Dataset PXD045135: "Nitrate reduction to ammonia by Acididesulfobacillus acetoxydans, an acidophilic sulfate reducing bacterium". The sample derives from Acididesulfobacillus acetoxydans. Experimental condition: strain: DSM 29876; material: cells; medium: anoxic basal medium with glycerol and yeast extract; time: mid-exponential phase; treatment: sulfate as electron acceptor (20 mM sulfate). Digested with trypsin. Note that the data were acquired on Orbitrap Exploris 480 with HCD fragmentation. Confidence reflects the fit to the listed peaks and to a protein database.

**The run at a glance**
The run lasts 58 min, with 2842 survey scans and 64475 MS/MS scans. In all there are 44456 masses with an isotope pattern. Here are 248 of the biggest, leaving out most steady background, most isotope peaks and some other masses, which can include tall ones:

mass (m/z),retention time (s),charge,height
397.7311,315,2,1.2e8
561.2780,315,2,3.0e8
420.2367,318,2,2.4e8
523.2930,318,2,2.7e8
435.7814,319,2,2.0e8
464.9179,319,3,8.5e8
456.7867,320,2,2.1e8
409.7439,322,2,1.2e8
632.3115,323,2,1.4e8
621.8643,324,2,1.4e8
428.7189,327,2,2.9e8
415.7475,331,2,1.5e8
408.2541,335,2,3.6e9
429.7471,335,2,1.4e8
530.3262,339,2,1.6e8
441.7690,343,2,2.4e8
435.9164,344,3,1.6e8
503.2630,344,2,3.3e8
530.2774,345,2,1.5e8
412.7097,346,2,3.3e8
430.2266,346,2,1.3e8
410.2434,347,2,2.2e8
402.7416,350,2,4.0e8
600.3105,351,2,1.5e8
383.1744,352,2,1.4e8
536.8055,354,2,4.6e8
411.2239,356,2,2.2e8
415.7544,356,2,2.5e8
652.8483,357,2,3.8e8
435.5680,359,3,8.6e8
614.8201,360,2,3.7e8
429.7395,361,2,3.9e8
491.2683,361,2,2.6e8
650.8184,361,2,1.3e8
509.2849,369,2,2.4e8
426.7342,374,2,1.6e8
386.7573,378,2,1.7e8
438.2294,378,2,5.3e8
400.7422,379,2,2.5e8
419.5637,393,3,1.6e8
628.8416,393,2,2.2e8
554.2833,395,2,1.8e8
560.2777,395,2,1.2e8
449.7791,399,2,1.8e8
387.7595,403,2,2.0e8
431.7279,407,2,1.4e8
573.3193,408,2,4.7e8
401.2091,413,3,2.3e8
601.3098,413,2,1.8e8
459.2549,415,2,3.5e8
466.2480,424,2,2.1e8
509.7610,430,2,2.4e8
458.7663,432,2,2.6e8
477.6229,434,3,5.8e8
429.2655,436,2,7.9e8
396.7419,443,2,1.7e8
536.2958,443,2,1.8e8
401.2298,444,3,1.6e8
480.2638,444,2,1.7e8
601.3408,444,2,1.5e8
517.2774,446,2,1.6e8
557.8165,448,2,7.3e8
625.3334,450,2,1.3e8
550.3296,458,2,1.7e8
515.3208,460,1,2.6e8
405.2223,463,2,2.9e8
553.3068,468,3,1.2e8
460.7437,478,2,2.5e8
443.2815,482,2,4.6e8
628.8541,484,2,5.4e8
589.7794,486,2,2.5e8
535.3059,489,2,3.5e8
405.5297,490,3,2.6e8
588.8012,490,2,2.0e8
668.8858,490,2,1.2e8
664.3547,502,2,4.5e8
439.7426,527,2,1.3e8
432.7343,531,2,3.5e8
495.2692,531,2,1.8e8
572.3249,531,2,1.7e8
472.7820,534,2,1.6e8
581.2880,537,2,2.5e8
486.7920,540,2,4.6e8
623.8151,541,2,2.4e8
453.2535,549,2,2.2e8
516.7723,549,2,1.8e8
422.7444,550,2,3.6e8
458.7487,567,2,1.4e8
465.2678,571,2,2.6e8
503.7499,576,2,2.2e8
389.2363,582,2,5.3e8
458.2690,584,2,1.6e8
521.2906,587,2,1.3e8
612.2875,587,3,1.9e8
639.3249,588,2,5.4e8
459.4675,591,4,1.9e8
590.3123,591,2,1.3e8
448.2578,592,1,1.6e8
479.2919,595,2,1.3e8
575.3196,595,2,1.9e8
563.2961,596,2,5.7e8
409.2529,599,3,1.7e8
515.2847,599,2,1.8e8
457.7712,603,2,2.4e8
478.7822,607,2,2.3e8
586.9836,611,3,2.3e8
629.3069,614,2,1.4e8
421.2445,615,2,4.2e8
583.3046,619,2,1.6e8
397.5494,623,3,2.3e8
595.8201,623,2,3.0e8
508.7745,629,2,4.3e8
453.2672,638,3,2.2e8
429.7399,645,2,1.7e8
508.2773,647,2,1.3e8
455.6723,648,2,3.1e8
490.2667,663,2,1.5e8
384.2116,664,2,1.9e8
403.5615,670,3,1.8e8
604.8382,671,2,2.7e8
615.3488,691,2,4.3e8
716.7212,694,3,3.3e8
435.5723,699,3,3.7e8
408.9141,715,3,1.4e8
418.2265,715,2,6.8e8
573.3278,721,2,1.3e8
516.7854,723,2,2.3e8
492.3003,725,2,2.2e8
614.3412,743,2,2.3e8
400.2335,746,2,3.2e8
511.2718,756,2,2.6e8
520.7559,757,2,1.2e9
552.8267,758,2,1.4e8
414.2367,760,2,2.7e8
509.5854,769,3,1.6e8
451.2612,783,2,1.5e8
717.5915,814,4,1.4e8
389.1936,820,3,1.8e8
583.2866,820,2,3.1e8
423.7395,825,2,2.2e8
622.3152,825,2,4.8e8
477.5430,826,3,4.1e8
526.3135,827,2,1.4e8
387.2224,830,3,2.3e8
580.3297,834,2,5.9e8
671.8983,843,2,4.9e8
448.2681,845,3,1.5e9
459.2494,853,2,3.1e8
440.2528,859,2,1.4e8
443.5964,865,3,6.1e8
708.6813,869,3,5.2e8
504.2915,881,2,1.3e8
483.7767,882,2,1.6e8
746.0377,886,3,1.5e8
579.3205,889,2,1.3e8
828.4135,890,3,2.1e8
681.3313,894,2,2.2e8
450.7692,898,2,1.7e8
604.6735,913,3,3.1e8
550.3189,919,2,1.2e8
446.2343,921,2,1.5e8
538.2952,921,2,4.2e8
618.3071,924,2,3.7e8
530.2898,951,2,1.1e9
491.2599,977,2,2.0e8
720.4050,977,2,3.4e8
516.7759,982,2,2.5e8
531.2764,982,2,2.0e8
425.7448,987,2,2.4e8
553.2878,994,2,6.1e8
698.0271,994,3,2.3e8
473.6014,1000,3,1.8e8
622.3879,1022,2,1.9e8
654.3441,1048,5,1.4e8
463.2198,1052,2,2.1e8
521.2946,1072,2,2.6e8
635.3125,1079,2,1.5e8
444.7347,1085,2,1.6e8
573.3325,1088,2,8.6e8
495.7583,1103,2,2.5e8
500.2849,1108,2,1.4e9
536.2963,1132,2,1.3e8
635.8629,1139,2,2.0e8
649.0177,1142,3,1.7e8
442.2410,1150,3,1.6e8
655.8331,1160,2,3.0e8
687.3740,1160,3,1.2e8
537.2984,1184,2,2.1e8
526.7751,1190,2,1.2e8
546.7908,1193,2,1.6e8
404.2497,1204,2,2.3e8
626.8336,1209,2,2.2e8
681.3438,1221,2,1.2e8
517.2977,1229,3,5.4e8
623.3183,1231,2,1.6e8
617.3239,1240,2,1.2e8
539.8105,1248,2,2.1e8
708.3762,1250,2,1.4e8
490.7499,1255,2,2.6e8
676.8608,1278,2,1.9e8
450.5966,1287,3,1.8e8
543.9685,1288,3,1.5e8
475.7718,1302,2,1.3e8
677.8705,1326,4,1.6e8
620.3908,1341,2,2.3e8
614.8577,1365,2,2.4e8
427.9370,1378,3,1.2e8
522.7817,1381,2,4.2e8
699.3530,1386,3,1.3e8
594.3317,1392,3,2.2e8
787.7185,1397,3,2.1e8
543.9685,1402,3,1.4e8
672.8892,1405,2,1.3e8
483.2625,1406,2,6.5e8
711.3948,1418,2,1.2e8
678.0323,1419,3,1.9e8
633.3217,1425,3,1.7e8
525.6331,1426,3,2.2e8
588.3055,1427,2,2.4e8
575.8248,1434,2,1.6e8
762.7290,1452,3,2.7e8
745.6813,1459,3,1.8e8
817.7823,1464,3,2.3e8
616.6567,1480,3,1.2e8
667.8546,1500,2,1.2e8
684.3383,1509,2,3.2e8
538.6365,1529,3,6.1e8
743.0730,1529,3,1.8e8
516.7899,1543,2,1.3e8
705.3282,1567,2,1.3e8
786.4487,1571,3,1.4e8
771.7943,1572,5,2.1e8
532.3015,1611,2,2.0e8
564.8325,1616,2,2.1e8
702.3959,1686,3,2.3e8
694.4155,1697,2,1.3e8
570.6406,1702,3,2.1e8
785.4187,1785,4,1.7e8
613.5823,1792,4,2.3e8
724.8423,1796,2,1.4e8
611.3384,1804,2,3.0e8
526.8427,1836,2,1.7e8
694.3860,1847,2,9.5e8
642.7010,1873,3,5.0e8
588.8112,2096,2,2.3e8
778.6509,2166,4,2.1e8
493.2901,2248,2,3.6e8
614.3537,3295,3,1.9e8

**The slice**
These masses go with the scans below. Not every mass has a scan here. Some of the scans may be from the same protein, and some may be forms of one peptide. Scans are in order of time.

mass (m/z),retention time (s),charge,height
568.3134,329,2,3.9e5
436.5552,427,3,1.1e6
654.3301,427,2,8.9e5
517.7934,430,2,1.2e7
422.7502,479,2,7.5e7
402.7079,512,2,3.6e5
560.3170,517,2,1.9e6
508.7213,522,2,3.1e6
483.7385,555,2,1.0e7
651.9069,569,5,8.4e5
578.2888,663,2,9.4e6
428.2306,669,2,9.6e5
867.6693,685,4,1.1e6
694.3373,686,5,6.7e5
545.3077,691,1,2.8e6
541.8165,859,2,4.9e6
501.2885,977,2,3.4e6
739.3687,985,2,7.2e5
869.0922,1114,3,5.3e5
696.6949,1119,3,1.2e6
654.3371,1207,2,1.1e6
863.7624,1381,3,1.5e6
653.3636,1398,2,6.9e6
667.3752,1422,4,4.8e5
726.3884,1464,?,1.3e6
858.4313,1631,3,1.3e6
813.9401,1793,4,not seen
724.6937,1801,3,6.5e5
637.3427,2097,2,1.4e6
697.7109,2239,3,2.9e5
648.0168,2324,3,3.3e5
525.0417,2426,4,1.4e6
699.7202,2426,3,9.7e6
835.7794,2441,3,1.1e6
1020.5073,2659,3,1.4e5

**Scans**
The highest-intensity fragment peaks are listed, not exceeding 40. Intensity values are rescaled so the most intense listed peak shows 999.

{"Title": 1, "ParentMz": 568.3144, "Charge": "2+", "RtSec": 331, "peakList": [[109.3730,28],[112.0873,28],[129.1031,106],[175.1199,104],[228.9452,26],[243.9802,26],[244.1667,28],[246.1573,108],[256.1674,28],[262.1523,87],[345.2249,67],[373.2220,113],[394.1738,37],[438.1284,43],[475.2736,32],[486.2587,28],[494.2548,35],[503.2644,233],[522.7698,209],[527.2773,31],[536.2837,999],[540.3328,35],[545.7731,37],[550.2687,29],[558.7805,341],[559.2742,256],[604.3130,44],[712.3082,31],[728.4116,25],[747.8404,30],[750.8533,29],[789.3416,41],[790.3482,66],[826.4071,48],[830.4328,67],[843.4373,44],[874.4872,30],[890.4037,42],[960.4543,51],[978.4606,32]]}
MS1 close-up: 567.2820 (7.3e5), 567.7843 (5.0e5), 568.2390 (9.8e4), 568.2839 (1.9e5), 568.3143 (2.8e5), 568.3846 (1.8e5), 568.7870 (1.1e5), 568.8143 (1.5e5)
Peptide call: KLEIM[+15.9949]KDSR
Probability correct: 90%
Protein: Adenosylcobinamide-GDP ribazoletransferase (cobS, A0A8S0WPA0)
Annotation: {"175.1199": "y1", "262.1523": "y2", "874.4872": "b7", "830.4328": "y7-64", "112.0873": "imm R-17"}

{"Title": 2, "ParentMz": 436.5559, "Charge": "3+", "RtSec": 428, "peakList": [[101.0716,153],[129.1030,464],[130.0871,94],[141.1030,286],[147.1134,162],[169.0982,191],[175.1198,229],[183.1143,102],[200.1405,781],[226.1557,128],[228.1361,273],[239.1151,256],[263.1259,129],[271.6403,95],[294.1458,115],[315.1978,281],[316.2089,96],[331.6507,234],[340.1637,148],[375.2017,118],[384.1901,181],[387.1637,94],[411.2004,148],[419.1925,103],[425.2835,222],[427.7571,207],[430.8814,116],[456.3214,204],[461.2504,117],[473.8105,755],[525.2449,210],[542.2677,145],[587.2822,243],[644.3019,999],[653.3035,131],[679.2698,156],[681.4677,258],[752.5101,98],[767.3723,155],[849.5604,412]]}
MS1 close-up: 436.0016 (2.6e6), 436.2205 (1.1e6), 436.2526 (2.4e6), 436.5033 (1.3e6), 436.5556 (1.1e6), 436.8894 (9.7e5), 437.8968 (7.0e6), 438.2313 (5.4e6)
Peptide call: RDDYELRQGR
Probability correct: 90%
Protein: Phosphoglucomutase (DEACI_2489, A0A8S0X5N7)
Annotation: {"175.1198": "y1", "315.1978": "y5^2", "461.2504": "y7^2", "387.1637": "b3", "679.2698": "b5", "430.8814": "prec-17^3", "101.0716": "imm Q"}
Likely also present: THTANQAAPPAPKPIVK, charge 4, m/z 436.00; its peaks: y1 147.1134, b2 239.1151, b3 340.1637, b4 411.2004, y4 456.3214, b5 525.2449, b6 653.3035, y6 681.4677, y7 752.5101, y8 849.5604

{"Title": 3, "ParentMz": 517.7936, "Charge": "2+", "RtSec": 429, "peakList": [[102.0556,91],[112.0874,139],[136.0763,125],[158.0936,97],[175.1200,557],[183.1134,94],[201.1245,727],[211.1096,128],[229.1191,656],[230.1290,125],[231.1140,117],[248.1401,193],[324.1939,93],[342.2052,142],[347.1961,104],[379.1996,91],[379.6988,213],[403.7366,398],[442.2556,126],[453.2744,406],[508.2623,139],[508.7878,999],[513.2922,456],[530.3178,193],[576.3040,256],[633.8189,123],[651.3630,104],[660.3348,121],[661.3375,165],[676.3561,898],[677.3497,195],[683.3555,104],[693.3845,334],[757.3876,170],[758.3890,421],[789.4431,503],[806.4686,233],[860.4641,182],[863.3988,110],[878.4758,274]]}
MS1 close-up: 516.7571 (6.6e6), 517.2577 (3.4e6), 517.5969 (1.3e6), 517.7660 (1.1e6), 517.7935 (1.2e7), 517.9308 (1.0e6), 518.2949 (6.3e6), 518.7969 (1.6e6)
Peptide call: EVIYAQRR
Probability correct: 99%
Protein: Protein translocase subunit SecA (secA, A0ABM9R9V2)
Annotation: {"175.1200": "y1", "530.3178": "y4", "693.3845": "y5", "347.1961": "y5^2", "806.4686": "y6", "403.7366": "y6^2", "453.2744": "y7^2", "229.1191": "b2", "342.2052": "b3", "576.3040": "b5", "860.4641": "b7", "158.0936": "y1-17", "442.2556": "y3-17", "513.2922": "y4-17", "676.3561": "y5-17", "789.4431": "y6-17", "211.1096": "b2-18", "324.1939": "b3-18", "102.0556": "a1", "201.1245": "a2", "508.7878": "prec-18^2", "112.0874": "imm R-17", "136.0763": "imm Y"}

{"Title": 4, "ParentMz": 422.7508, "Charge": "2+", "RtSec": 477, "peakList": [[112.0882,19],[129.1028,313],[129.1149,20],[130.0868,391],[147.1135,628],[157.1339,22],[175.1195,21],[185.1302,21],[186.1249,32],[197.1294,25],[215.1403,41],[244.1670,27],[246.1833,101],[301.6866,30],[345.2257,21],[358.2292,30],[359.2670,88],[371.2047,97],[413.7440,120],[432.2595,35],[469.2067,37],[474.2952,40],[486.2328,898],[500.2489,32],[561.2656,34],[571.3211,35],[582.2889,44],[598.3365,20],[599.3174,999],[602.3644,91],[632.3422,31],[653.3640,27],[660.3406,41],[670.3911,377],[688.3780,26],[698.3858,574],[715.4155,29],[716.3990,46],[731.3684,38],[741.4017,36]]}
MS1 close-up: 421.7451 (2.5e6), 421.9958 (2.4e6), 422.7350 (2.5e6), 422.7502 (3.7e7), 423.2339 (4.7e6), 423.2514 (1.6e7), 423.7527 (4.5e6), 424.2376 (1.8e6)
Peptide call: RVDDLVK
Probability correct: 99%
Protein: Prismane_assoc: hybrid cluster protein-associated redox disulfide domain (DEACI_0214, A0A8S0WHT9)
Annotation: {"147.1135": "y1", "246.1833": "y2", "359.2670": "y3", "474.2952": "y4", "371.2047": "b3", "486.2328": "b4", "599.3174": "b5", "698.3858": "b6", "129.1028": "y1-18", "130.0868": "y1-17", "469.2067": "b4-17", "582.2889": "b5-17", "129.1149": "a1", "571.3211": "a5", "670.3911": "a6", "413.7440": "prec-18^2", "112.0882": "imm R-17"}

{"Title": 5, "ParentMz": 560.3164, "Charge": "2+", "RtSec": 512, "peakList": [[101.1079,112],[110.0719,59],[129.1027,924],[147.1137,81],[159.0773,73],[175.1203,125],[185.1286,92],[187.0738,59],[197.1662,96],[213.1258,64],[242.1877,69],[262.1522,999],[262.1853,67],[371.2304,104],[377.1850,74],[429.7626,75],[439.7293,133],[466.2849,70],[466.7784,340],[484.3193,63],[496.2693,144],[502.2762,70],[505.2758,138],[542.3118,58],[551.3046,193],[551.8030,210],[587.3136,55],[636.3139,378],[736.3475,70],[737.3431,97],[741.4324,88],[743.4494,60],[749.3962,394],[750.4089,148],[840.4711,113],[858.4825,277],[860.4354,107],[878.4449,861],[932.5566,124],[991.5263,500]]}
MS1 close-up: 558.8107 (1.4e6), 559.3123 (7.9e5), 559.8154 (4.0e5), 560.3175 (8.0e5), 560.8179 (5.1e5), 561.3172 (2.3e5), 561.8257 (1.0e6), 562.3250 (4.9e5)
Against scan 1, the neutral mass is about 16.00 Da lighter. The peaks in common include that scan's y1 and y2. Moved by the same mass: that scan's b7 to 858.4825.
Peptide call: KLEIMKDSR
Probability correct: 99%
Protein: Adenosylcobinamide-GDP ribazoletransferase (cobS, A0A8S0WPA0)
Annotation: {"175.1203": "y1", "262.1522": "y2", "377.1850": "y3", "505.2758": "y4", "636.3139": "y5", "749.3962": "y6", "878.4449": "y7", "439.7293": "y7^2", "991.5263": "y8", "496.2693": "y8^2", "242.1877": "b2", "371.2304": "b3", "484.3193": "b4", "743.4494": "b6", "858.4825": "b7", "860.4354": "y7-18", "840.4711": "b7-18", "101.1079": "a1", "551.3046": "prec-18^2", "551.8030": "prec-17^2"}

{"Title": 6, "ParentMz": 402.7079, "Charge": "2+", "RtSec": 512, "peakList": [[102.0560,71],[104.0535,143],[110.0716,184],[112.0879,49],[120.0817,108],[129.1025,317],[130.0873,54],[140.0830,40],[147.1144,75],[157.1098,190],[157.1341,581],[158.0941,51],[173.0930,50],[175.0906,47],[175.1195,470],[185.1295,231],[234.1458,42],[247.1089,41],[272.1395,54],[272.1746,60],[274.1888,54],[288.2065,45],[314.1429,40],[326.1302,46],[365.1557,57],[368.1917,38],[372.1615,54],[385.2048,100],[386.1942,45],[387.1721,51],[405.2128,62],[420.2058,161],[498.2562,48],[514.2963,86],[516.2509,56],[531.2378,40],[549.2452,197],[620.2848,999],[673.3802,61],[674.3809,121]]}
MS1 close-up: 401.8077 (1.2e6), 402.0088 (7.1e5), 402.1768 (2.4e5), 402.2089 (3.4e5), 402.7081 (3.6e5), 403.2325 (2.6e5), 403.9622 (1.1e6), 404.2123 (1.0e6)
Peptide call: ALAEMNR
Probability correct: 98%
Protein: Phosphate acetyltransferase (DEACI_0618, A0A8S0WEB2)
Annotation: {"175.1195": "y1", "420.2058": "y3", "549.2452": "y4", "620.2848": "y5", "185.1295": "b2", "516.2509": "b5", "157.1098": "y1-18", "158.0941": "y1-17", "272.1395": "y2-17", "531.2378": "y4-18", "157.1341": "a2", "102.0560": "imm E", "104.0535": "imm M", "112.0879": "imm R-17"}

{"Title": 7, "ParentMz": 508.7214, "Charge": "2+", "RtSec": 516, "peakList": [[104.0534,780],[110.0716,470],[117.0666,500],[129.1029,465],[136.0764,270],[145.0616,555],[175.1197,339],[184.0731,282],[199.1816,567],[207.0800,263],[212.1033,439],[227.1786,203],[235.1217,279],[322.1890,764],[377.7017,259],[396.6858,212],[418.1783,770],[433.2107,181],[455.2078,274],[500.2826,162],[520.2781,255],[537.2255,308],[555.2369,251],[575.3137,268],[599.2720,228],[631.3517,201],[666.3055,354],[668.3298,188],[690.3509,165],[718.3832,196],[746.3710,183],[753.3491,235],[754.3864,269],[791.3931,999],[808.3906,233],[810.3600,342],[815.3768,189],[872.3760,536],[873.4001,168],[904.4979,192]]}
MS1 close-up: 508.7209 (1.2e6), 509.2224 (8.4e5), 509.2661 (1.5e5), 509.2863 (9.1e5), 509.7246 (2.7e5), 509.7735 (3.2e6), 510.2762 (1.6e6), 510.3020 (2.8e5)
Peptide call: GSGM[+15.9949]IHPNMG
Probability correct: 99%
Protein: Arginine biosynthesis bifunctional protein ArgJ (argJ, A0A8S0XAR5)
Annotation: {"207.0800": "y2", "418.1783": "y4", "555.2369": "y5", "668.3298": "y6", "872.3760": "y8", "145.0616": "b2", "599.2720": "b6", "810.3600": "b8", "184.0731": "b3-18", "396.6858": "b8-18^2", "117.0666": "a2", "455.2078": "int. GM[+15.9949]IH", "104.0534": "imm M", "110.0716": "imm H"}

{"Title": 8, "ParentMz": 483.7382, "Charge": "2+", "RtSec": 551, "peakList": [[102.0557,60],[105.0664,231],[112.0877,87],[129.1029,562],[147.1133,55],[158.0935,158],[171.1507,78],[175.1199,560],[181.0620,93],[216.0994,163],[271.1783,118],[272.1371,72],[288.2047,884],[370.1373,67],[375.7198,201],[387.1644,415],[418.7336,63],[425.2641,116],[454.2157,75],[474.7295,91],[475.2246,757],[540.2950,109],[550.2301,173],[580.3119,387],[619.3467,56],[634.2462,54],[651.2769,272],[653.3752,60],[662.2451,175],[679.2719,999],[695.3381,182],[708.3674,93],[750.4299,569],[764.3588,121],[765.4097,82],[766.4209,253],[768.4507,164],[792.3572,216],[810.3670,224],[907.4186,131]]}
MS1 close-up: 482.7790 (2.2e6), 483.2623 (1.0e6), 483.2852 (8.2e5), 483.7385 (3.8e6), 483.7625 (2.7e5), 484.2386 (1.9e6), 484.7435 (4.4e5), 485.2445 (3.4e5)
Compared with scan 2, this peptide measures about 341.18 Da lighter. Shared peaks include that scan's b3, b5 and y1.
Peptide call: RDDYELR
Probability correct: 99%
Protein: Phosphoglucomutase (DEACI_2489, A0A8S0X5N7)
Annotation: {"175.1199": "y1", "288.2047": "y2", "580.3119": "y4", "695.3381": "y5", "810.3670": "y6", "272.1371": "b2", "387.1644": "b3", "550.2301": "b4", "679.2719": "b5", "792.3572": "b6", "158.0935": "y1-17", "271.1783": "y2-17", "370.1373": "b3-17", "662.2451": "b5-17", "651.2769": "a5", "764.3588": "a6", "474.7295": "prec-18^2", "475.2246": "prec-17^2", "102.0557": "imm E", "112.0877": "imm R-17"}
Likely also present: SQPLDHIR, charge 2, m/z 483.26; its peaks: b2 216.0994, y3 425.2641, y4 540.2950, y5 653.3752, y6 750.4299

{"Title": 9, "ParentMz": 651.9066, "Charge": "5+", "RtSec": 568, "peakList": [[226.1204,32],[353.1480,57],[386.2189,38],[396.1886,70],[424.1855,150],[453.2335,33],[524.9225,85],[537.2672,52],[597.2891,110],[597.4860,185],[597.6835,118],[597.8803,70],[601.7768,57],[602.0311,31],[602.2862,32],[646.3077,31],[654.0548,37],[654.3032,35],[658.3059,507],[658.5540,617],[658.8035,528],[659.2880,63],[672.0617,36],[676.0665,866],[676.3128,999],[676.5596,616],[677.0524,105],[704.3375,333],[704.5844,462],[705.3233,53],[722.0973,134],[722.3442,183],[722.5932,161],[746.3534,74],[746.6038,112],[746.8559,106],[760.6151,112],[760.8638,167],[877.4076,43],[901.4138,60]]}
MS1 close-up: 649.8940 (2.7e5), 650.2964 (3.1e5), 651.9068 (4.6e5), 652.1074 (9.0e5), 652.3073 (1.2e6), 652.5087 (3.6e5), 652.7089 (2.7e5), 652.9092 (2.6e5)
Peptide call: ESGPALAPEERSGEASDSEGRNEEASNPARR
Probability correct: 60%
Protein: Arginine biosynthesis bifunctional protein ArgJ (argJ, A0A8S0XAR5), if the peptide is right
Annotation: {"386.2189": "y7^2", "524.9225": "y14^3", "877.4076": "y24^3", "353.1480": "b4-18", "424.1855": "b5-18", "537.2672": "b6-18"}

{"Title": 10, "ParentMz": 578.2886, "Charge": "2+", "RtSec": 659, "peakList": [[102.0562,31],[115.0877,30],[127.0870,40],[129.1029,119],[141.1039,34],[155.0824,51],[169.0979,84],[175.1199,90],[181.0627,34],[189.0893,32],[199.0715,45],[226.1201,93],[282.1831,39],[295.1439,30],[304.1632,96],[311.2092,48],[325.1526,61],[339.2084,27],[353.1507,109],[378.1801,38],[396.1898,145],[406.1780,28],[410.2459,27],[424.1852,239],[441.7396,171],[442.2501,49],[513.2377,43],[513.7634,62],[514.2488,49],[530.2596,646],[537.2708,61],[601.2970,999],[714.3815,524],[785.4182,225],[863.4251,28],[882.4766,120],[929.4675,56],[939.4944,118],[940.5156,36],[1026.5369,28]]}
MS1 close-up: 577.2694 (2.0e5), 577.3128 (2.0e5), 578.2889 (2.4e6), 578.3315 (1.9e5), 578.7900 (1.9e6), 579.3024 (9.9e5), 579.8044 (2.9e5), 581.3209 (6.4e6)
Peptide call: ESGPALAPEER
Probability correct: 99%
Protein: Arginine biosynthesis bifunctional protein ArgJ (argJ, A0A8S0XAR5)
Annotation: {"175.1199": "y1", "304.1632": "y2", "530.2596": "y4", "601.2970": "y5", "714.3815": "y6", "785.4182": "y7", "882.4766": "y8", "441.7396": "y8^2", "939.4944": "y9", "513.7634": "y10^2", "513.2377": "y4-17", "199.0715": "b2-18", "353.1507": "b4-18", "424.1852": "b5-18", "537.2708": "b6-18", "102.0562": "a1", "189.0893": "a2", "127.0870": "int. GP-28", "141.1039": "int. PA-28", "155.0824": "int. GP", "169.0979": "int. PA", "226.1201": "int. GPA", "282.1831": "int. PAL"}

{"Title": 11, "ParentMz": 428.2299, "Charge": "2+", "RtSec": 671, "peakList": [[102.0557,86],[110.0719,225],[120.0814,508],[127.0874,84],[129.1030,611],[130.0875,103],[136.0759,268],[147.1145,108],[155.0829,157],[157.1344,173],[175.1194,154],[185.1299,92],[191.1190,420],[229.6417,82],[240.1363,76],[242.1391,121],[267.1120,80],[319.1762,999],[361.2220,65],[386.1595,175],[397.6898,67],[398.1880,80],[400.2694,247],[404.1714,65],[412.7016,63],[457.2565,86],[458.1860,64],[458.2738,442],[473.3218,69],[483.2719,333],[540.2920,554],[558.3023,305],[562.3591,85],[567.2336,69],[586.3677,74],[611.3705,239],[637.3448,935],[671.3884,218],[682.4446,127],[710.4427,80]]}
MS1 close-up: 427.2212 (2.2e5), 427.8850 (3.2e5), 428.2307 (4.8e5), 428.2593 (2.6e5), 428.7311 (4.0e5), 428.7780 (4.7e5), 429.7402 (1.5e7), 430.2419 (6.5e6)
Peptide call: AFPGPNPR
Probability correct: 98%
Protein: 6-phosphogluconate dehydrogenase, decarboxylating (DEACI_0157, A0A8S0WVE7)
Annotation: {"175.1194": "y1", "483.2719": "y4", "242.1391": "y4^2", "540.2920": "y5", "637.3448": "y6", "319.1762": "y6^2", "191.1190": "a2", "127.0874": "int. PG-28", "155.0829": "int. PG", "120.0814": "imm F"}
Likely also present: HEHYEKPSVR, charge 3, m/z 427.89; its peaks: b2 267.1120, y3 361.2220, b3 404.1714, y4 458.2738, b4 567.2336, y5 586.3677

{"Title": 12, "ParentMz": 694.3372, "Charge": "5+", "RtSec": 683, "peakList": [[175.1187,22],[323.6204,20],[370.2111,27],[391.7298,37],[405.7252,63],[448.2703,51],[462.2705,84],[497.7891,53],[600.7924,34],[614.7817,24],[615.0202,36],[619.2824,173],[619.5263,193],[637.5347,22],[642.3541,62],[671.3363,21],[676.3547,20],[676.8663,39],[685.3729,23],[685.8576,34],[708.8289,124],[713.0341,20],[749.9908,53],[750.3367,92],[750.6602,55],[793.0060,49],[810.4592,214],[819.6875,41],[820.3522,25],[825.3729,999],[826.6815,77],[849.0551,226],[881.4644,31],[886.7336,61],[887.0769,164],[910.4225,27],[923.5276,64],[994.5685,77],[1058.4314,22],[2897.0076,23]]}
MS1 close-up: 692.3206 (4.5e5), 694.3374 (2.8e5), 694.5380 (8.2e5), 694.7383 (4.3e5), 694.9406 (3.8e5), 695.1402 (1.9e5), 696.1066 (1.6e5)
Peptide call: VLRESGPALAPEERSGEASDSEGRNEEASNPAR
Probability correct: 90%
Protein: Arginine biosynthesis bifunctional protein ArgJ (argJ, A0A8S0XAR5)
Annotation: {"175.1187": "y1", "600.7924": "y11^2", "708.8289": "y13^2", "749.9908": "y21^3", "793.0060": "y22^3", "825.3729": "y23^3", "849.0551": "y24^3", "886.7336": "y25^3", "910.4225": "y26^3", "642.3541": "b6", "370.2111": "b7^2", "810.4592": "b8", "405.7252": "b8^2", "923.5276": "b9", "462.2705": "b9^2", "994.5685": "b10", "497.7891": "b10^2"}

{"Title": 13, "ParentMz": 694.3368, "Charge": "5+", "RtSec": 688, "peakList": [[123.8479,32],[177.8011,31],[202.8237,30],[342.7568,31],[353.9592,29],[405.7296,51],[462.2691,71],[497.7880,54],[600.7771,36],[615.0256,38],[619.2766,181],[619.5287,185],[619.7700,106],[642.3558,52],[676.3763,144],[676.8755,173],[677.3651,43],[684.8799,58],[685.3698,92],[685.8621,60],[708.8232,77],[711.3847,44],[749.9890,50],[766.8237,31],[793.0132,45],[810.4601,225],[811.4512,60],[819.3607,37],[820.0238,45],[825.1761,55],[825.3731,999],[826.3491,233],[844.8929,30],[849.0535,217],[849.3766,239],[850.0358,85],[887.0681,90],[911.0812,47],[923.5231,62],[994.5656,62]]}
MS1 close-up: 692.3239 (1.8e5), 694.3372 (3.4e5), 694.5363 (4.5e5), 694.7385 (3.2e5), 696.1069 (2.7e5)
The same precursor as scan 12 and at about the same time. Shared peaks include scan 12's b9^2, b10, b10^2, y13^2, y21^3, y22^3, y23^3 and y24^3.
Peptide call: VLRESGPALAPEERSGEASDSEGRNEEASNPAR
Probability correct: 60%
Protein: Arginine biosynthesis bifunctional protein ArgJ (argJ, A0A8S0XAR5), if the peptide is right
Annotation: {"708.8232": "y13^2", "749.9890": "y21^3", "793.0132": "y22^3", "825.3731": "y23^3", "849.0535": "y24^3", "642.3558": "b6", "810.4601": "b8", "405.7296": "b8^2", "923.5231": "b9", "462.2691": "b9^2", "994.5656": "b10", "497.7880": "b10^2"}

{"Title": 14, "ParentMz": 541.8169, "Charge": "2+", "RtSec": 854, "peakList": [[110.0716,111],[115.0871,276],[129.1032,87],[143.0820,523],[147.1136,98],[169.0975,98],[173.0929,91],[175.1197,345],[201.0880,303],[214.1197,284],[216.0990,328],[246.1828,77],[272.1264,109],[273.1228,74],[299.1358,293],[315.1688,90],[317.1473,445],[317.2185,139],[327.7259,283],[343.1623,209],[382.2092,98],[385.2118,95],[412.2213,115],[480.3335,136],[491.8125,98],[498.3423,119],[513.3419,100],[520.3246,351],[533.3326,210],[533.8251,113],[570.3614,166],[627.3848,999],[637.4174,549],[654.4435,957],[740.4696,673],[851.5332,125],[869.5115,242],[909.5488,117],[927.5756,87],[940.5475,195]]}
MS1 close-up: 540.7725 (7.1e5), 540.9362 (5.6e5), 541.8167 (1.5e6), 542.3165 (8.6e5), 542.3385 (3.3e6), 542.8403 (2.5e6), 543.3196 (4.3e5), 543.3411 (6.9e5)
Peptide call: AAAELGGPVAVK
Probability correct: 99%
Protein: Succinate-CoA ligase (ADP-forming) (DEACI_2821, A0A8S0X6C8)
Annotation: {"147.1136": "y1", "246.1828": "y2", "317.2185": "y3", "513.3419": "y5", "570.3614": "y6", "627.3848": "y7", "740.4696": "y8", "869.5115": "y9", "940.5475": "y10", "143.0820": "b2", "214.1197": "b3", "343.1623": "b4", "129.1032": "y1-18", "115.0871": "a2", "315.1688": "a4", "173.0929": "int. AE-28", "201.0880": "int. AE", "272.1264": "int. AAE", "385.2118": "int. AAEL"}

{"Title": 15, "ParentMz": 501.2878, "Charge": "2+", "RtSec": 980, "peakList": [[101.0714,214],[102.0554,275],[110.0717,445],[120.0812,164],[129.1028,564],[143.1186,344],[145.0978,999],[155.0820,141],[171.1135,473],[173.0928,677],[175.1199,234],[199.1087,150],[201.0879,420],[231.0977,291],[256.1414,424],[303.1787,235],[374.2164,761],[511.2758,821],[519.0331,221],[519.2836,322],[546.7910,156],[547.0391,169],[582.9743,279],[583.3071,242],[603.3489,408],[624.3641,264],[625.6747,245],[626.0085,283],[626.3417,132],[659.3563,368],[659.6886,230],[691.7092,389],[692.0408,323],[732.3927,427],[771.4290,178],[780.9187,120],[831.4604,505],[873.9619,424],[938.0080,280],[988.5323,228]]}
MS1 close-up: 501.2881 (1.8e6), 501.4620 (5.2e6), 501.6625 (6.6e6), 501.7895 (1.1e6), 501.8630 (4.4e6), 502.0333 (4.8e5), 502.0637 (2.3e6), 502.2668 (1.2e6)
Peptide call: AVVESIVER
Probability correct: 98%
Protein: Protein translocase subunit SecA (secA, A0ABM9R9V2)
Annotation: {"175.1199": "y1", "603.3489": "y5", "732.3927": "y6", "831.4604": "y7", "171.1135": "b2", "143.1186": "a2", "102.0554": "imm E"}
Likely also present: TAEEPTKGELRDGKGYFLHAGAR, charge 5, m/z 501.46; its peaks: b2 173.0928, y3 303.1787, y4 374.2164, y5 511.2758, y6 624.3641, y7 771.4290

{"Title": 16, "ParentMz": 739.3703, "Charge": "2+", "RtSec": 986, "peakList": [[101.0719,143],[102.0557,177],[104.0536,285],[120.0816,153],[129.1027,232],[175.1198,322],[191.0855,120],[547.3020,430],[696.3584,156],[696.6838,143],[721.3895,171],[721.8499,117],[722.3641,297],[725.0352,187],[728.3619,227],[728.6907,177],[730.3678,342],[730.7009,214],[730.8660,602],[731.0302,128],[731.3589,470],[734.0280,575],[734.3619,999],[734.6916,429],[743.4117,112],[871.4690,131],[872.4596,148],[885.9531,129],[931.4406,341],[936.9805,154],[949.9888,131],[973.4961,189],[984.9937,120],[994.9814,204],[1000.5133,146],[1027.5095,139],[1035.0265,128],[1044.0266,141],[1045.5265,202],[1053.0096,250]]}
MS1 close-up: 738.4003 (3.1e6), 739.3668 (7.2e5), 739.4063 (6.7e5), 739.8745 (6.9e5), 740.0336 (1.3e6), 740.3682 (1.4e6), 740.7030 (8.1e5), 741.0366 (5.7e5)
Peptide call: QAFAQRNDWSVR
Probability correct: 60%
Protein: Glycosyl transferase group 1 (DEACI_0552, A0A8S0X3S5), if the peptide is right
Annotation: {"175.1198": "y1", "547.3020": "y4", "931.4406": "b8", "101.0719": "a1", "730.3678": "prec-18^2", "730.8660": "prec-17^2", "120.0816": "imm F"}

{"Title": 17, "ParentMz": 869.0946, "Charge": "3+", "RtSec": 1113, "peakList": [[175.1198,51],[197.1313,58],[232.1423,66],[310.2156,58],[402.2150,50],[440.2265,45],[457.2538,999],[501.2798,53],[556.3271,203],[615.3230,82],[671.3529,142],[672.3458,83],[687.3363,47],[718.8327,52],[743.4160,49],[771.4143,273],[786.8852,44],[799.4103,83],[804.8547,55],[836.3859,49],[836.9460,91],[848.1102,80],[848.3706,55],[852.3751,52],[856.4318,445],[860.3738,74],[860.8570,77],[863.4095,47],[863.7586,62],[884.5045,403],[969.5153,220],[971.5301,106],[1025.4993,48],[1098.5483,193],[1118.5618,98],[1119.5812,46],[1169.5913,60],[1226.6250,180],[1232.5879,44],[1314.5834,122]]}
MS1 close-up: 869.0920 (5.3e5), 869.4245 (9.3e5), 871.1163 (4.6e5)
Peptide call: SASRVNGVISM[+15.9949]GGM[+15.9949]GAELGQDVPQGR
Probability correct: 99%
Protein: Arginine biosynthesis bifunctional protein ArgJ (argJ, A0A8S0XAR5)
Annotation: {"175.1198": "y1", "232.1423": "y2", "457.2538": "y4", "556.3271": "y5", "671.3529": "y6", "799.4103": "y7", "856.4318": "y8", "969.5153": "y9", "1098.5483": "y10", "1169.5913": "y11", "1226.6250": "y12", "687.3363": "y13^2", "402.2150": "b4", "501.2798": "b5", "615.3230": "b6", "672.3458": "b7", "771.4143": "b8", "884.5045": "b9", "971.5301": "b10", "1118.5618": "b11", "1232.5879": "b13", "718.8327": "b15^2", "440.2265": "y4-17", "852.3751": "y17-18^2", "743.4160": "a8", "863.4095": "prec-17^3", "197.1313": "int. VP"}

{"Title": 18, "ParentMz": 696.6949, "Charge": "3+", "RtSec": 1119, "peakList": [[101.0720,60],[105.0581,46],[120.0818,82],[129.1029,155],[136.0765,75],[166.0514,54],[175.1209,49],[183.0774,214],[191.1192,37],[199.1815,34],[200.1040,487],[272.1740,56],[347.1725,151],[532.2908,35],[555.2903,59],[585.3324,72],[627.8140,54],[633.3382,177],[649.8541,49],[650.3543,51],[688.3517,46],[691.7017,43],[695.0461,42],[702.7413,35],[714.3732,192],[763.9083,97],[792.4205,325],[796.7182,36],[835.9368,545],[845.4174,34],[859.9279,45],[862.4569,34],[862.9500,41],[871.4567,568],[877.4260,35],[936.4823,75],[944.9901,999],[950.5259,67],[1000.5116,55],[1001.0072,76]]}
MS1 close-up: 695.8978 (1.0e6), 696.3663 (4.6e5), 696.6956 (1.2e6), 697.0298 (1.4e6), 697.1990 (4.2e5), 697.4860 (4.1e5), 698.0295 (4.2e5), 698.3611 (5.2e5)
Peptide call: AQFASGVEEVRVQNVNGQR
Probability correct: 99%
Protein: Glutamate synthase, alpha subunit, C-terminal (DEACI_1344, A0A8S0WX29)
Annotation: {"175.1209": "y1", "585.3324": "y10^2", "649.8541": "y11^2", "714.3732": "y12^2", "763.9083": "y13^2", "792.4205": "y14^2", "835.9368": "y15^2", "871.4567": "y16^2", "944.9901": "y17^2", "200.1040": "b2", "347.1725": "b3", "862.4569": "y16-18^2", "862.9500": "y16-17^2", "936.4823": "y17-17^2", "1000.5116": "y18-17^2", "183.0774": "b2-17", "101.0720": "imm Q", "120.0818": "imm F", "650.3543": "y11^2 13C", "1001.0072": "y18-17^2 13C"}

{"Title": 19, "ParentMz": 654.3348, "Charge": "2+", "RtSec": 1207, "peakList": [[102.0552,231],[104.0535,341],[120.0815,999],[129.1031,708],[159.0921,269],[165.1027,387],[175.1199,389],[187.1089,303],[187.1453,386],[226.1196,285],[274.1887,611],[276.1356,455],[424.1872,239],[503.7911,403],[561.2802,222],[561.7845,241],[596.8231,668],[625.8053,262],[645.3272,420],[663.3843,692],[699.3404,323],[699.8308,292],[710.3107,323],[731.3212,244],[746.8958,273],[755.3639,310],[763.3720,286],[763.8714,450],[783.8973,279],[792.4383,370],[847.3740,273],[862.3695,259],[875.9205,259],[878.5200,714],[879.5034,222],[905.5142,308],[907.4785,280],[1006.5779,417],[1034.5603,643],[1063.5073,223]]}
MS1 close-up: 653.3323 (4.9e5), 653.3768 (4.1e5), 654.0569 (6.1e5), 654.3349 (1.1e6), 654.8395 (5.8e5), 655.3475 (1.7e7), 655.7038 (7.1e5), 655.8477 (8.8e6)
Peptide call: DGEGASKFLEVR
Probability correct: 99%
Protein: Arginine biosynthesis bifunctional protein ArgJ (argJ, A0A8S0XAR5)
Annotation: {"175.1199": "y1", "274.1887": "y2", "663.3843": "y5", "878.5200": "y7", "1006.5779": "y9", "503.7911": "y9^2", "596.8231": "y11^2", "645.3272": "prec-18^2", "102.0552": "imm E", "120.0815": "imm F"}

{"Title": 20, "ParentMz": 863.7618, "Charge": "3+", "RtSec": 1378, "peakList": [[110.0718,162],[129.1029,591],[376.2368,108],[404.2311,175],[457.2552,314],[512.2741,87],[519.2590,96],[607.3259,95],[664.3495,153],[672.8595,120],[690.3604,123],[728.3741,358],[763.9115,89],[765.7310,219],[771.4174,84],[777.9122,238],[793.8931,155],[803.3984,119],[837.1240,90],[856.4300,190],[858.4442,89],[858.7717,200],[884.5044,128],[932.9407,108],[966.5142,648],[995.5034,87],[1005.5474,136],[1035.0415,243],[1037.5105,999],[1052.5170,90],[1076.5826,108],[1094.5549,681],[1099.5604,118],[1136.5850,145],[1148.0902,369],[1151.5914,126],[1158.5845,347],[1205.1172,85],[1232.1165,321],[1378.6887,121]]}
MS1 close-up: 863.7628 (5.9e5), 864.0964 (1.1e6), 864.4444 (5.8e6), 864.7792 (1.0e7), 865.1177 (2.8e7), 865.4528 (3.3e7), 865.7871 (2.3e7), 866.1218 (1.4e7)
Peptide call: SASRVNGVISMGGM[+15.9949]GAELGQDVPQGR
Probability correct: 30%
Other contenders: SASRVNGVISM[+15.9949]GGMGAELGQDVPQGR, probability 30%
Protein: Arginine biosynthesis bifunctional protein ArgJ (argJ, A0A8S0XAR5), if the peptide is right
Annotation, taking the likeliest candidate: {"457.2552": "y4", "856.4300": "y8", "771.4174": "b8", "884.5044": "b9", "1151.5914": "y11-18"}
Likely also present: KFGAPLLYDAHNQVPHYQYTTK, charge 3, m/z 864.45; its peaks: b4 404.2311, y4 512.2741, y6 803.3984, b9 1005.5474, y8 1037.5105, b10 1076.5826

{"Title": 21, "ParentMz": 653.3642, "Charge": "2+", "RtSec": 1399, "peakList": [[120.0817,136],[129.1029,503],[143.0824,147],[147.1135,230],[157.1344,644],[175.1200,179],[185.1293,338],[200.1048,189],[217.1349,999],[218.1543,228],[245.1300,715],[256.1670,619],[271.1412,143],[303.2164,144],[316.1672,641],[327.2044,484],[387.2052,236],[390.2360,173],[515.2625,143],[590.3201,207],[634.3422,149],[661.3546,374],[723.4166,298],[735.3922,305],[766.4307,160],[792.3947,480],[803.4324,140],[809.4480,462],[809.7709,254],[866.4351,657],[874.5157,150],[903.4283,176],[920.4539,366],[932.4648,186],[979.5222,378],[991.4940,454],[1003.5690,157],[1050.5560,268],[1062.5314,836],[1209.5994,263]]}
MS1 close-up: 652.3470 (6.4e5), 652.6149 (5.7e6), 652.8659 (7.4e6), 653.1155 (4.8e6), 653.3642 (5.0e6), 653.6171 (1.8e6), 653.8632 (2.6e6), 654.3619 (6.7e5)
Peptide call: AALAIMTTDTVAK
Probability correct: 99%
Protein: Arginine biosynthesis bifunctional protein ArgJ (argJ, A0A8S0XAR5)
Annotation: {"147.1135": "y1", "218.1543": "y2", "634.3422": "y6", "735.3922": "y7", "866.4351": "y8", "979.5222": "y9", "1050.5560": "y10", "143.0824": "b2", "256.1670": "b3", "327.2044": "b4", "129.1029": "y1-18"}

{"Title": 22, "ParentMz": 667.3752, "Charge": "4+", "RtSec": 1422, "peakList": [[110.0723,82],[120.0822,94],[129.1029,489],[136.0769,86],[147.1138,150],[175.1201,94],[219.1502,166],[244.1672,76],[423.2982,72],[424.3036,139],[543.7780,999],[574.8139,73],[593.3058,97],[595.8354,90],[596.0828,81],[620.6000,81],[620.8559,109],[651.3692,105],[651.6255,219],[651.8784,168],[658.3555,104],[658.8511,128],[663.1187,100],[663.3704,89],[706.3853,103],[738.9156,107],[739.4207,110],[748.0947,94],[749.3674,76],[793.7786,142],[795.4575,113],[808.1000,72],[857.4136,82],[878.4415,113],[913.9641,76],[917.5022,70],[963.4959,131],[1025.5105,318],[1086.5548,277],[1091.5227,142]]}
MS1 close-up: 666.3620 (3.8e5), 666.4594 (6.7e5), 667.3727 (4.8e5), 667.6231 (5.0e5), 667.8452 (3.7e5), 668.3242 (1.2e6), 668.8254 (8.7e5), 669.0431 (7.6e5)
Peptide call: STVHKDVTERLPLINEKLAM[+15.9949]EVK
Probability correct: 90%
Protein: Sporulation transcriptional regulator SpoIIID (DEACI_0347, A0A8S0X326)
Annotation: {"147.1138": "y1", "593.3058": "y5", "706.3853": "y6", "595.8354": "y10^2", "748.0947": "y19^3", "793.7786": "y20^3", "738.9156": "b13^2", "795.4575": "b14^2", "129.1029": "y1-18", "651.3692": "prec-64^4", "663.1187": "prec-17^4", "110.0723": "imm H", "651.6255": "prec-64^4 13C", "651.8784": "prec-64^4 13C2", "663.3704": "prec-17^4 13C", "739.4207": "b13^2 13C"}

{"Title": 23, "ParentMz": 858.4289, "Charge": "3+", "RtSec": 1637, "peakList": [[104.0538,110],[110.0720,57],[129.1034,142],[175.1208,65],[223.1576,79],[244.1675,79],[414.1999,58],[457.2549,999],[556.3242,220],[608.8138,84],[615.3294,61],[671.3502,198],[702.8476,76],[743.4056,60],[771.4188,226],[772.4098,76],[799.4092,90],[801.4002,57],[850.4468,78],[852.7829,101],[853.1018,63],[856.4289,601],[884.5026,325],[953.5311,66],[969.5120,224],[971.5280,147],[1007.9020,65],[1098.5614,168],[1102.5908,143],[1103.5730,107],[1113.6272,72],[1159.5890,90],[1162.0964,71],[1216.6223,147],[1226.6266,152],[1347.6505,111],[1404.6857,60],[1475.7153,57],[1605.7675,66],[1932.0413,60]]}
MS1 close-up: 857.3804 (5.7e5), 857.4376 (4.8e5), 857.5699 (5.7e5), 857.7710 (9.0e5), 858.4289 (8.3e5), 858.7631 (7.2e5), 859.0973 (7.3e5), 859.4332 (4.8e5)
Against scan 17, the neutral mass is about 32.00 Da lighter. Shared peaks include that scan's y4, y5, y6, y7, y8, y9, y10 and y12. Moved by the same mass, divided by the ion's charge: that scan's b15^2 to 702.8476.
Peptide call: SASRVNGVISMGGMGAELGQDVPQGR
Probability correct: 99%
Protein: Arginine biosynthesis bifunctional protein ArgJ (argJ, A0A8S0XAR5)
Annotation: {"175.1208": "y1", "457.2549": "y4", "556.3242": "y5", "671.3502": "y6", "799.4092": "y7", "856.4289": "y8", "969.5120": "y9", "1098.5614": "y10", "1226.6266": "y12", "615.3294": "b6", "771.4188": "b8", "884.5026": "b9", "971.5280": "b10", "1102.5908": "b11", "1159.5890": "b12", "1216.6223": "b13", "608.8138": "b13^2", "1347.6505": "b14", "1404.6857": "b15", "702.8476": "b15^2", "1475.7153": "b16", "953.5311": "b10-18", "414.1999": "int. LGQD", "104.0538": "imm M"}

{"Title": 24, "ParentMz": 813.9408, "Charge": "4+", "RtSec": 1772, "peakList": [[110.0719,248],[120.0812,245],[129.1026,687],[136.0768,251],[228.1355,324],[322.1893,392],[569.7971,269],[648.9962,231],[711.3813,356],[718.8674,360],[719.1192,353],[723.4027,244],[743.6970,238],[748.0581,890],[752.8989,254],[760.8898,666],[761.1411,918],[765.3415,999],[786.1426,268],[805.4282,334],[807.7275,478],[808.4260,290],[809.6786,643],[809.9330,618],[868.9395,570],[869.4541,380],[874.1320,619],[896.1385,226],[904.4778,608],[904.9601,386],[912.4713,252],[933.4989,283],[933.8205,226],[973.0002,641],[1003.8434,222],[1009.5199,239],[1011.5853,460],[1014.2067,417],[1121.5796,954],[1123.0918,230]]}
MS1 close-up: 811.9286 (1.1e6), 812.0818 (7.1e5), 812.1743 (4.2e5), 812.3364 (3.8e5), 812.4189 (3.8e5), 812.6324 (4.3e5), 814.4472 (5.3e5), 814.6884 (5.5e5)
Peptide call: KVQVINSLEPSIHALSDEELRDKTVEFR
Probability correct: 90%
Protein: Protein translocase subunit SecA (secA, A0ABM9R9V2)
Annotation: {"322.1893": "y2", "711.3813": "y11^2", "868.9395": "y14^2", "904.4778": "y15^2", "973.0002": "y16^2", "648.9962": "y16^3", "1121.5796": "y19^2", "748.0581": "y19^3", "933.4989": "y24^3", "1011.5853": "b9", "723.4027": "b13^2", "809.6786": "prec-17^4", "110.0719": "imm H", "120.0812": "imm F", "809.9330": "prec-17^4 13C"}

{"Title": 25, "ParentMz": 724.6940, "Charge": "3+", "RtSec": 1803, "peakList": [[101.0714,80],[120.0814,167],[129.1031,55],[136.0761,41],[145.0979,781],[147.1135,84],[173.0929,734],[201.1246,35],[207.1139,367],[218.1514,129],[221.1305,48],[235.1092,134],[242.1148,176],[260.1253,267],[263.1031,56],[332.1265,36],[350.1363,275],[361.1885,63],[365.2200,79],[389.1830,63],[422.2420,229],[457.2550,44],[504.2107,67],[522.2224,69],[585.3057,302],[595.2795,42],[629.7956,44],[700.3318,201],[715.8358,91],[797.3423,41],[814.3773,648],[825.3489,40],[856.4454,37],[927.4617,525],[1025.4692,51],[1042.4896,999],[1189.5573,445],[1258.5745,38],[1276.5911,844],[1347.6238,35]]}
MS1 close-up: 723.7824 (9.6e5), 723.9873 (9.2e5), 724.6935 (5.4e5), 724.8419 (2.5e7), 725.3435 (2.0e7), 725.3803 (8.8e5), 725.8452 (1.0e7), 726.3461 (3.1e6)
Peptide call: VNGVISMGGMGAELGQDVPQGR
Probability correct: 60%
Protein: Arginine biosynthesis bifunctional protein ArgJ (argJ, A0A8S0XAR5), if the peptide is right
Annotation: {"457.2550": "y4", "585.3057": "y11^2", "101.0714": "imm Q"}
Likely also present: TASFDLNDYGFAK, charge 2, m/z 724.84; its peaks: y1 147.1135, b2 173.0929, y2 218.1514, b3 260.1253, y3 365.2200, y4 422.2420, b5 522.2224, y6 700.3318, y7 814.3773, y8 927.4617, y9 1042.4896, y10 1189.5573, y11 1276.5911, y12 1347.6238

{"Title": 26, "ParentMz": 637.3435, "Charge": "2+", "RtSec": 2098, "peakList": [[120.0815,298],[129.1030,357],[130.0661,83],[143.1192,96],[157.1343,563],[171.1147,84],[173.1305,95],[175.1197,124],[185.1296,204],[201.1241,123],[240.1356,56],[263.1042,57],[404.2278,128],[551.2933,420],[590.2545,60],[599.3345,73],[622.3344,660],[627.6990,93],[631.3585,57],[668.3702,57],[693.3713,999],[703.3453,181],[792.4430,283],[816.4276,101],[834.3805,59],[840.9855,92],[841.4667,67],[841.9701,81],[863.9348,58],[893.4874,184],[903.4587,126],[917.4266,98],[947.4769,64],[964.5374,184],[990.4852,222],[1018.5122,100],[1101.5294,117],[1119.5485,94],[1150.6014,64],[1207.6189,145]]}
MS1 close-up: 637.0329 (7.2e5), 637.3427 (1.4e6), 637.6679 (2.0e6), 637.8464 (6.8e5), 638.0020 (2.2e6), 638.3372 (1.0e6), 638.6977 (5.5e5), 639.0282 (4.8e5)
Peptide call: GLLSSLLDDNAR
Probability correct: 90%
Protein: Protein translocase subunit SecA (secA, A0ABM9R9V2)
Annotation: {"175.1197": "y1", "590.2545": "y5", "703.3453": "y6", "816.4276": "y7", "903.4587": "y8", "990.4852": "y9", "171.1147": "b2", "143.1192": "a2"}
Likely also present: ALFDEKGWATVAAFQTR, charge 3, m/z 637.67; its peaks: b2 185.1296, y3 404.2278, y4 551.2933, y5 622.3344, y6 693.3713, y7 792.4430, y8 893.4874, b9 1018.5122, b10 1119.5485, y10 1150.6014

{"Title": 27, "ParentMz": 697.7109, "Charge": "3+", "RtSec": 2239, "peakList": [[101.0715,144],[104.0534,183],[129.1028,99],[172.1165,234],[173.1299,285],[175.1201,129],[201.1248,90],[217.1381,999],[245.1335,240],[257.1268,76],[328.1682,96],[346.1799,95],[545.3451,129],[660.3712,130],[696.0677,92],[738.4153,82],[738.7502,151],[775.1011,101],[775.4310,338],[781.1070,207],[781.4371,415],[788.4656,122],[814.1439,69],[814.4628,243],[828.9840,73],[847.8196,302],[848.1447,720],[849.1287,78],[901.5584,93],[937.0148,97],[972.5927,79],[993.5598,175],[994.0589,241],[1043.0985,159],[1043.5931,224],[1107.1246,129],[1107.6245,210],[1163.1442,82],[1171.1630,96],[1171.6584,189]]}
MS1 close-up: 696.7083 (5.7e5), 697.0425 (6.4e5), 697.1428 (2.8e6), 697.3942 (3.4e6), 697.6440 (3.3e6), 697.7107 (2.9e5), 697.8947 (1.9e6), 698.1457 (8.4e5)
Peptide call: unknown

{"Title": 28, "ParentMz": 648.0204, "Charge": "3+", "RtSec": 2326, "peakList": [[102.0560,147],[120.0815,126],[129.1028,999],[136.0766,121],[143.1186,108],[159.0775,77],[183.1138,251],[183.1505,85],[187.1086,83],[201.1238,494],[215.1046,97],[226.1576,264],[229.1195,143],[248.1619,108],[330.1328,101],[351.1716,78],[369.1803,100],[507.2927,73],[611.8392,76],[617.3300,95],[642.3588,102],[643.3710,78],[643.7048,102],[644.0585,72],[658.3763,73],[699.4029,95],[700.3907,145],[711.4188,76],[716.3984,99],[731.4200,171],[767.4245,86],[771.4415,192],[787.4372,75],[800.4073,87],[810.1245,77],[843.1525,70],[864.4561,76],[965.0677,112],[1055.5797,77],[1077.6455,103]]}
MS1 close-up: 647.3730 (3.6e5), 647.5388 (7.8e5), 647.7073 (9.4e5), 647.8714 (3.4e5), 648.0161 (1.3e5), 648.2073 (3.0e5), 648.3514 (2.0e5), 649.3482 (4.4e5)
Peptide call: VDDLVKQLNEAVEQAAKA picked at isotope +1
Probability correct: 90%
Protein: Prismane_assoc: hybrid cluster protein-associated redox disulfide domain (DEACI_0214, A0A8S0WHT9)
Annotation: {"617.3300": "y6", "716.3984": "y7", "787.4372": "y8", "700.3907": "y13^2", "215.1046": "b2", "330.1328": "b3", "201.1238": "y2-17", "187.1086": "a2", "102.0560": "imm E"}

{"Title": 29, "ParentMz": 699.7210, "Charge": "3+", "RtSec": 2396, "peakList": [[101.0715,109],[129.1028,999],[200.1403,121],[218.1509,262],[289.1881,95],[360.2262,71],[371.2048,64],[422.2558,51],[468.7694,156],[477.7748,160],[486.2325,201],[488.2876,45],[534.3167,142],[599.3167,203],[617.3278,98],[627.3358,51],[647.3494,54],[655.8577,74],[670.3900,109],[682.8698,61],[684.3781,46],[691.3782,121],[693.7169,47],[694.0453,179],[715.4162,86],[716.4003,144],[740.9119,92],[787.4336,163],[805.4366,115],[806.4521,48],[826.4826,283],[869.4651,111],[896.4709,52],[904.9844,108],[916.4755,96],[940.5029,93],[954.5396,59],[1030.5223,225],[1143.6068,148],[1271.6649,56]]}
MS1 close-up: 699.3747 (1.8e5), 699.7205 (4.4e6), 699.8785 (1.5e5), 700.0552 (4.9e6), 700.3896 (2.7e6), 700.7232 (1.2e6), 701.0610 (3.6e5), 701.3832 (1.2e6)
Relative to scan 4, the neutral mass is about 1252.65 Da heavier. Recurring here: scan 4's b3, b4 and b5.
Peptide call: RVDDLVKQLNEAVEQAAKA
Probability correct: 99%
Protein: Prismane_assoc: hybrid cluster protein-associated redox disulfide domain (DEACI_0214, A0A8S0WHT9)
Annotation: {"218.1509": "y2", "289.1881": "y3", "360.2262": "y4", "488.2876": "y5", "617.3278": "y6", "716.4003": "y7", "787.4336": "y8", "916.4755": "y9", "1030.5223": "y10", "1143.6068": "y11", "1271.6649": "y12", "371.2048": "b3", "486.2325": "b4", "599.3167": "b5", "826.4826": "b7", "954.5396": "b8", "477.7748": "b8^2", "534.3167": "b9^2", "655.8577": "b11^2", "691.3782": "b12^2", "740.9119": "b13^2", "805.4366": "b14^2", "869.4651": "b15^2", "904.9844": "b16^2", "940.5029": "b17^2", "200.1403": "y2-18", "627.3358": "y12-18^2", "468.7694": "b8-18^2", "647.3494": "b11-17^2", "682.8698": "b12-17^2", "896.4709": "b16-17^2", "693.7169": "prec-18^3", "694.0453": "prec-17^3", "101.0715": "imm Q"}

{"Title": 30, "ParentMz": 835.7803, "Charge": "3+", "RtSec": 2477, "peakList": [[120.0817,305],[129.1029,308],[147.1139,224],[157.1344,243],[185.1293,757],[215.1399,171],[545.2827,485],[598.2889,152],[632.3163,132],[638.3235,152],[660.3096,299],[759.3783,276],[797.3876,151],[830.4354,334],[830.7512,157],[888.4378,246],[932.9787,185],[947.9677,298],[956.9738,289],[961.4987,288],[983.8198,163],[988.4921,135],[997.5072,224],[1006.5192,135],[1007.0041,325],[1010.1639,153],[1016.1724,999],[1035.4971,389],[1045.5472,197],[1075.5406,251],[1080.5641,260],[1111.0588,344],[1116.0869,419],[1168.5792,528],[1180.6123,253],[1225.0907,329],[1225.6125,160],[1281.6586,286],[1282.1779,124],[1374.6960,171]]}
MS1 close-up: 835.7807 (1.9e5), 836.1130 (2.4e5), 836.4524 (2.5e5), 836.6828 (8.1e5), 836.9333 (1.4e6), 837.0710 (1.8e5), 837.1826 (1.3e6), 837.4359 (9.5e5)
Peptide call: unassigned

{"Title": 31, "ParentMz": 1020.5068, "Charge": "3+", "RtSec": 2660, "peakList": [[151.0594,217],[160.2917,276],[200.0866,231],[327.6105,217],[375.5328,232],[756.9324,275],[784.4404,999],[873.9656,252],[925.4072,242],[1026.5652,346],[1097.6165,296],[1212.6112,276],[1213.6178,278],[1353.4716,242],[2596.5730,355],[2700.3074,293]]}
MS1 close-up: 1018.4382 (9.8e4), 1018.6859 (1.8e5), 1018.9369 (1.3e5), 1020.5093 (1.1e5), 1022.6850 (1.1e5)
Peptide call: GSGMIHPNMGTMLGFLTTDAEIPAAELQR picked at isotope +1
Probability correct: 60%
Protein: Arginine biosynthesis bifunctional protein ArgJ (argJ, A0A8S0XAR5), if the peptide is right
Annotation: {"784.4404": "y7", "1026.5652": "y9", "1097.6165": "y10", "1212.6112": "y11", "925.4072": "b9", "1213.6178": "y11 13C"}

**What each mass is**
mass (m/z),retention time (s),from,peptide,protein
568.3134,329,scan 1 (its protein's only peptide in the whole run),KLEIM[+15.9949]KDSR,cobS (rests on one peptide)
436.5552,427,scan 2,RDDYELRQGR,Phosphoglucomutase (A0A8S0X5N7)
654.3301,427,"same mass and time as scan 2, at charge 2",RDDYELRQGR,Phosphoglucomutase (A0A8S0X5N7)
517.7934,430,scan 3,EVIYAQRR,secA
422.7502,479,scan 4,RVDDLVK,Prismane_assoc: hybrid cluster protein-associated redox disulfide domain (A0A8S0WHT9)
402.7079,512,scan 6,ALAEMNR,Phosphate acetyltransferase (A0A8S0WEB2)
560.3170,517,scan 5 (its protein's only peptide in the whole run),KLEIMKDSR,cobS (rests on one peptide)
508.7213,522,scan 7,GSGM[+15.9949]IHPNMG,argJ
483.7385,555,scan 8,RDDYELR,Phosphoglucomutase (A0A8S0X5N7)
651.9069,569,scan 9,ESGPALAPEERSGEASDSEGRNEEASNPARR (uncertain),"argJ, if the peptide is right"
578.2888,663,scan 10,ESGPALAPEER,argJ
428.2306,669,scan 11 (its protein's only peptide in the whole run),AFPGPNPR,"6-phosphogluconate dehydrogenase, decarboxylating (A0A8S0WVE7) (rests on one peptide)"
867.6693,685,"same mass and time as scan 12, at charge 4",VLRESGPALAPEERSGEASDSEGRNEEASNPAR,argJ
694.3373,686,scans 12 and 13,VLRESGPALAPEERSGEASDSEGRNEEASNPAR,argJ
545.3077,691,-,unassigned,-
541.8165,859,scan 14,AAAELGGPVAVK,Succinate-CoA ligase (ADP-forming) (A0A8S0X6C8)
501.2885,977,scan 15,AVVESIVER,secA
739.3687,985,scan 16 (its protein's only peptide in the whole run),QAFAQRNDWSVR (uncertain),"Glycosyl transferase group 1 (A0A8S0X3S5), if the peptide is right (rests on one peptide)"
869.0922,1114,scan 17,SASRVNGVISM[+15.9949]GGM[+15.9949]GAELGQDVPQGR,argJ
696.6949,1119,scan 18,AQFASGVEEVRVQNVNGQR,"Glutamate synthase, alpha subunit, C-terminal (A0A8S0WX29)"
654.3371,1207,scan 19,DGEGASKFLEVR,argJ
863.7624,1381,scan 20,SASRVNGVISMGGM[+15.9949]GAELGQDVPQGR (only a guess),"argJ, if the peptide is right"
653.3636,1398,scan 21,AALAIMTTDTVAK,argJ
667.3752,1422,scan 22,STVHKDVTERLPLINEKLAM[+15.9949]EVK,Sporulation transcriptional regulator SpoIIID (A0A8S0X326)
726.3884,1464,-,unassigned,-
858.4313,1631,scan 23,SASRVNGVISMGGMGAELGQDVPQGR,argJ
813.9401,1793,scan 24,KVQVINSLEPSIHALSDEELRDKTVEFR,secA
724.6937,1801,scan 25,VNGVISMGGMGAELGQDVPQGR (uncertain),"argJ, if the peptide is right"
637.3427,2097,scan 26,GLLSSLLDDNAR,secA
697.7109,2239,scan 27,unassigned,-
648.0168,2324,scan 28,VDDLVKQLNEAVEQAAKA picked at isotope +1,Prismane_assoc: hybrid cluster protein-associated redox disulfide domain (A0A8S0WHT9)
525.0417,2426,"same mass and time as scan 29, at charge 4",RVDDLVKQLNEAVEQAAKA,Prismane_assoc: hybrid cluster protein-associated redox disulfide domain (A0A8S0WHT9)
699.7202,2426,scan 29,RVDDLVKQLNEAVEQAAKA,Prismane_assoc: hybrid cluster protein-associated redox disulfide domain (A0A8S0WHT9)
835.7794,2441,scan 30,unassigned,-
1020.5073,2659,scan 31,GSGMIHPNMGTMLGFLTTDAEIPAAELQR picked at isotope +1 (uncertain),"argJ, if the peptide is right"

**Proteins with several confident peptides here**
- Scans 2 and 8: 2 peptides of Phosphoglucomutase (DEACI_2489, A0A8S0X5N7). These scans cover residues 497-506 of its 586 residues.
- Scans 3, 15, 24 and 26: 4 peptides of Protein translocase subunit SecA (secA, A0ABM9R9V2). These scans cover residues 5-16, 24-51, 419-427 and 610-617 of its 836 residues.
- Scans 4, 28 and 29: 3 peptides of Prismane_assoc: hybrid cluster protein-associated redox disulfide domain (DEACI_0214, A0A8S0WHT9). These scans cover residues 50-68 of its 68 residues.
- Scans 7, 10, 12, 17, 19, 21 and 23: 6 peptides of Arginine biosynthesis bifunctional protein ArgJ (argJ, A0A8S0XAR5). These scans cover residues 3-28, 167-199, 217-229, 250-259 and 341-352 of its 470 residues. Scans 9, 13, 20, 25 and 31 may belong here too.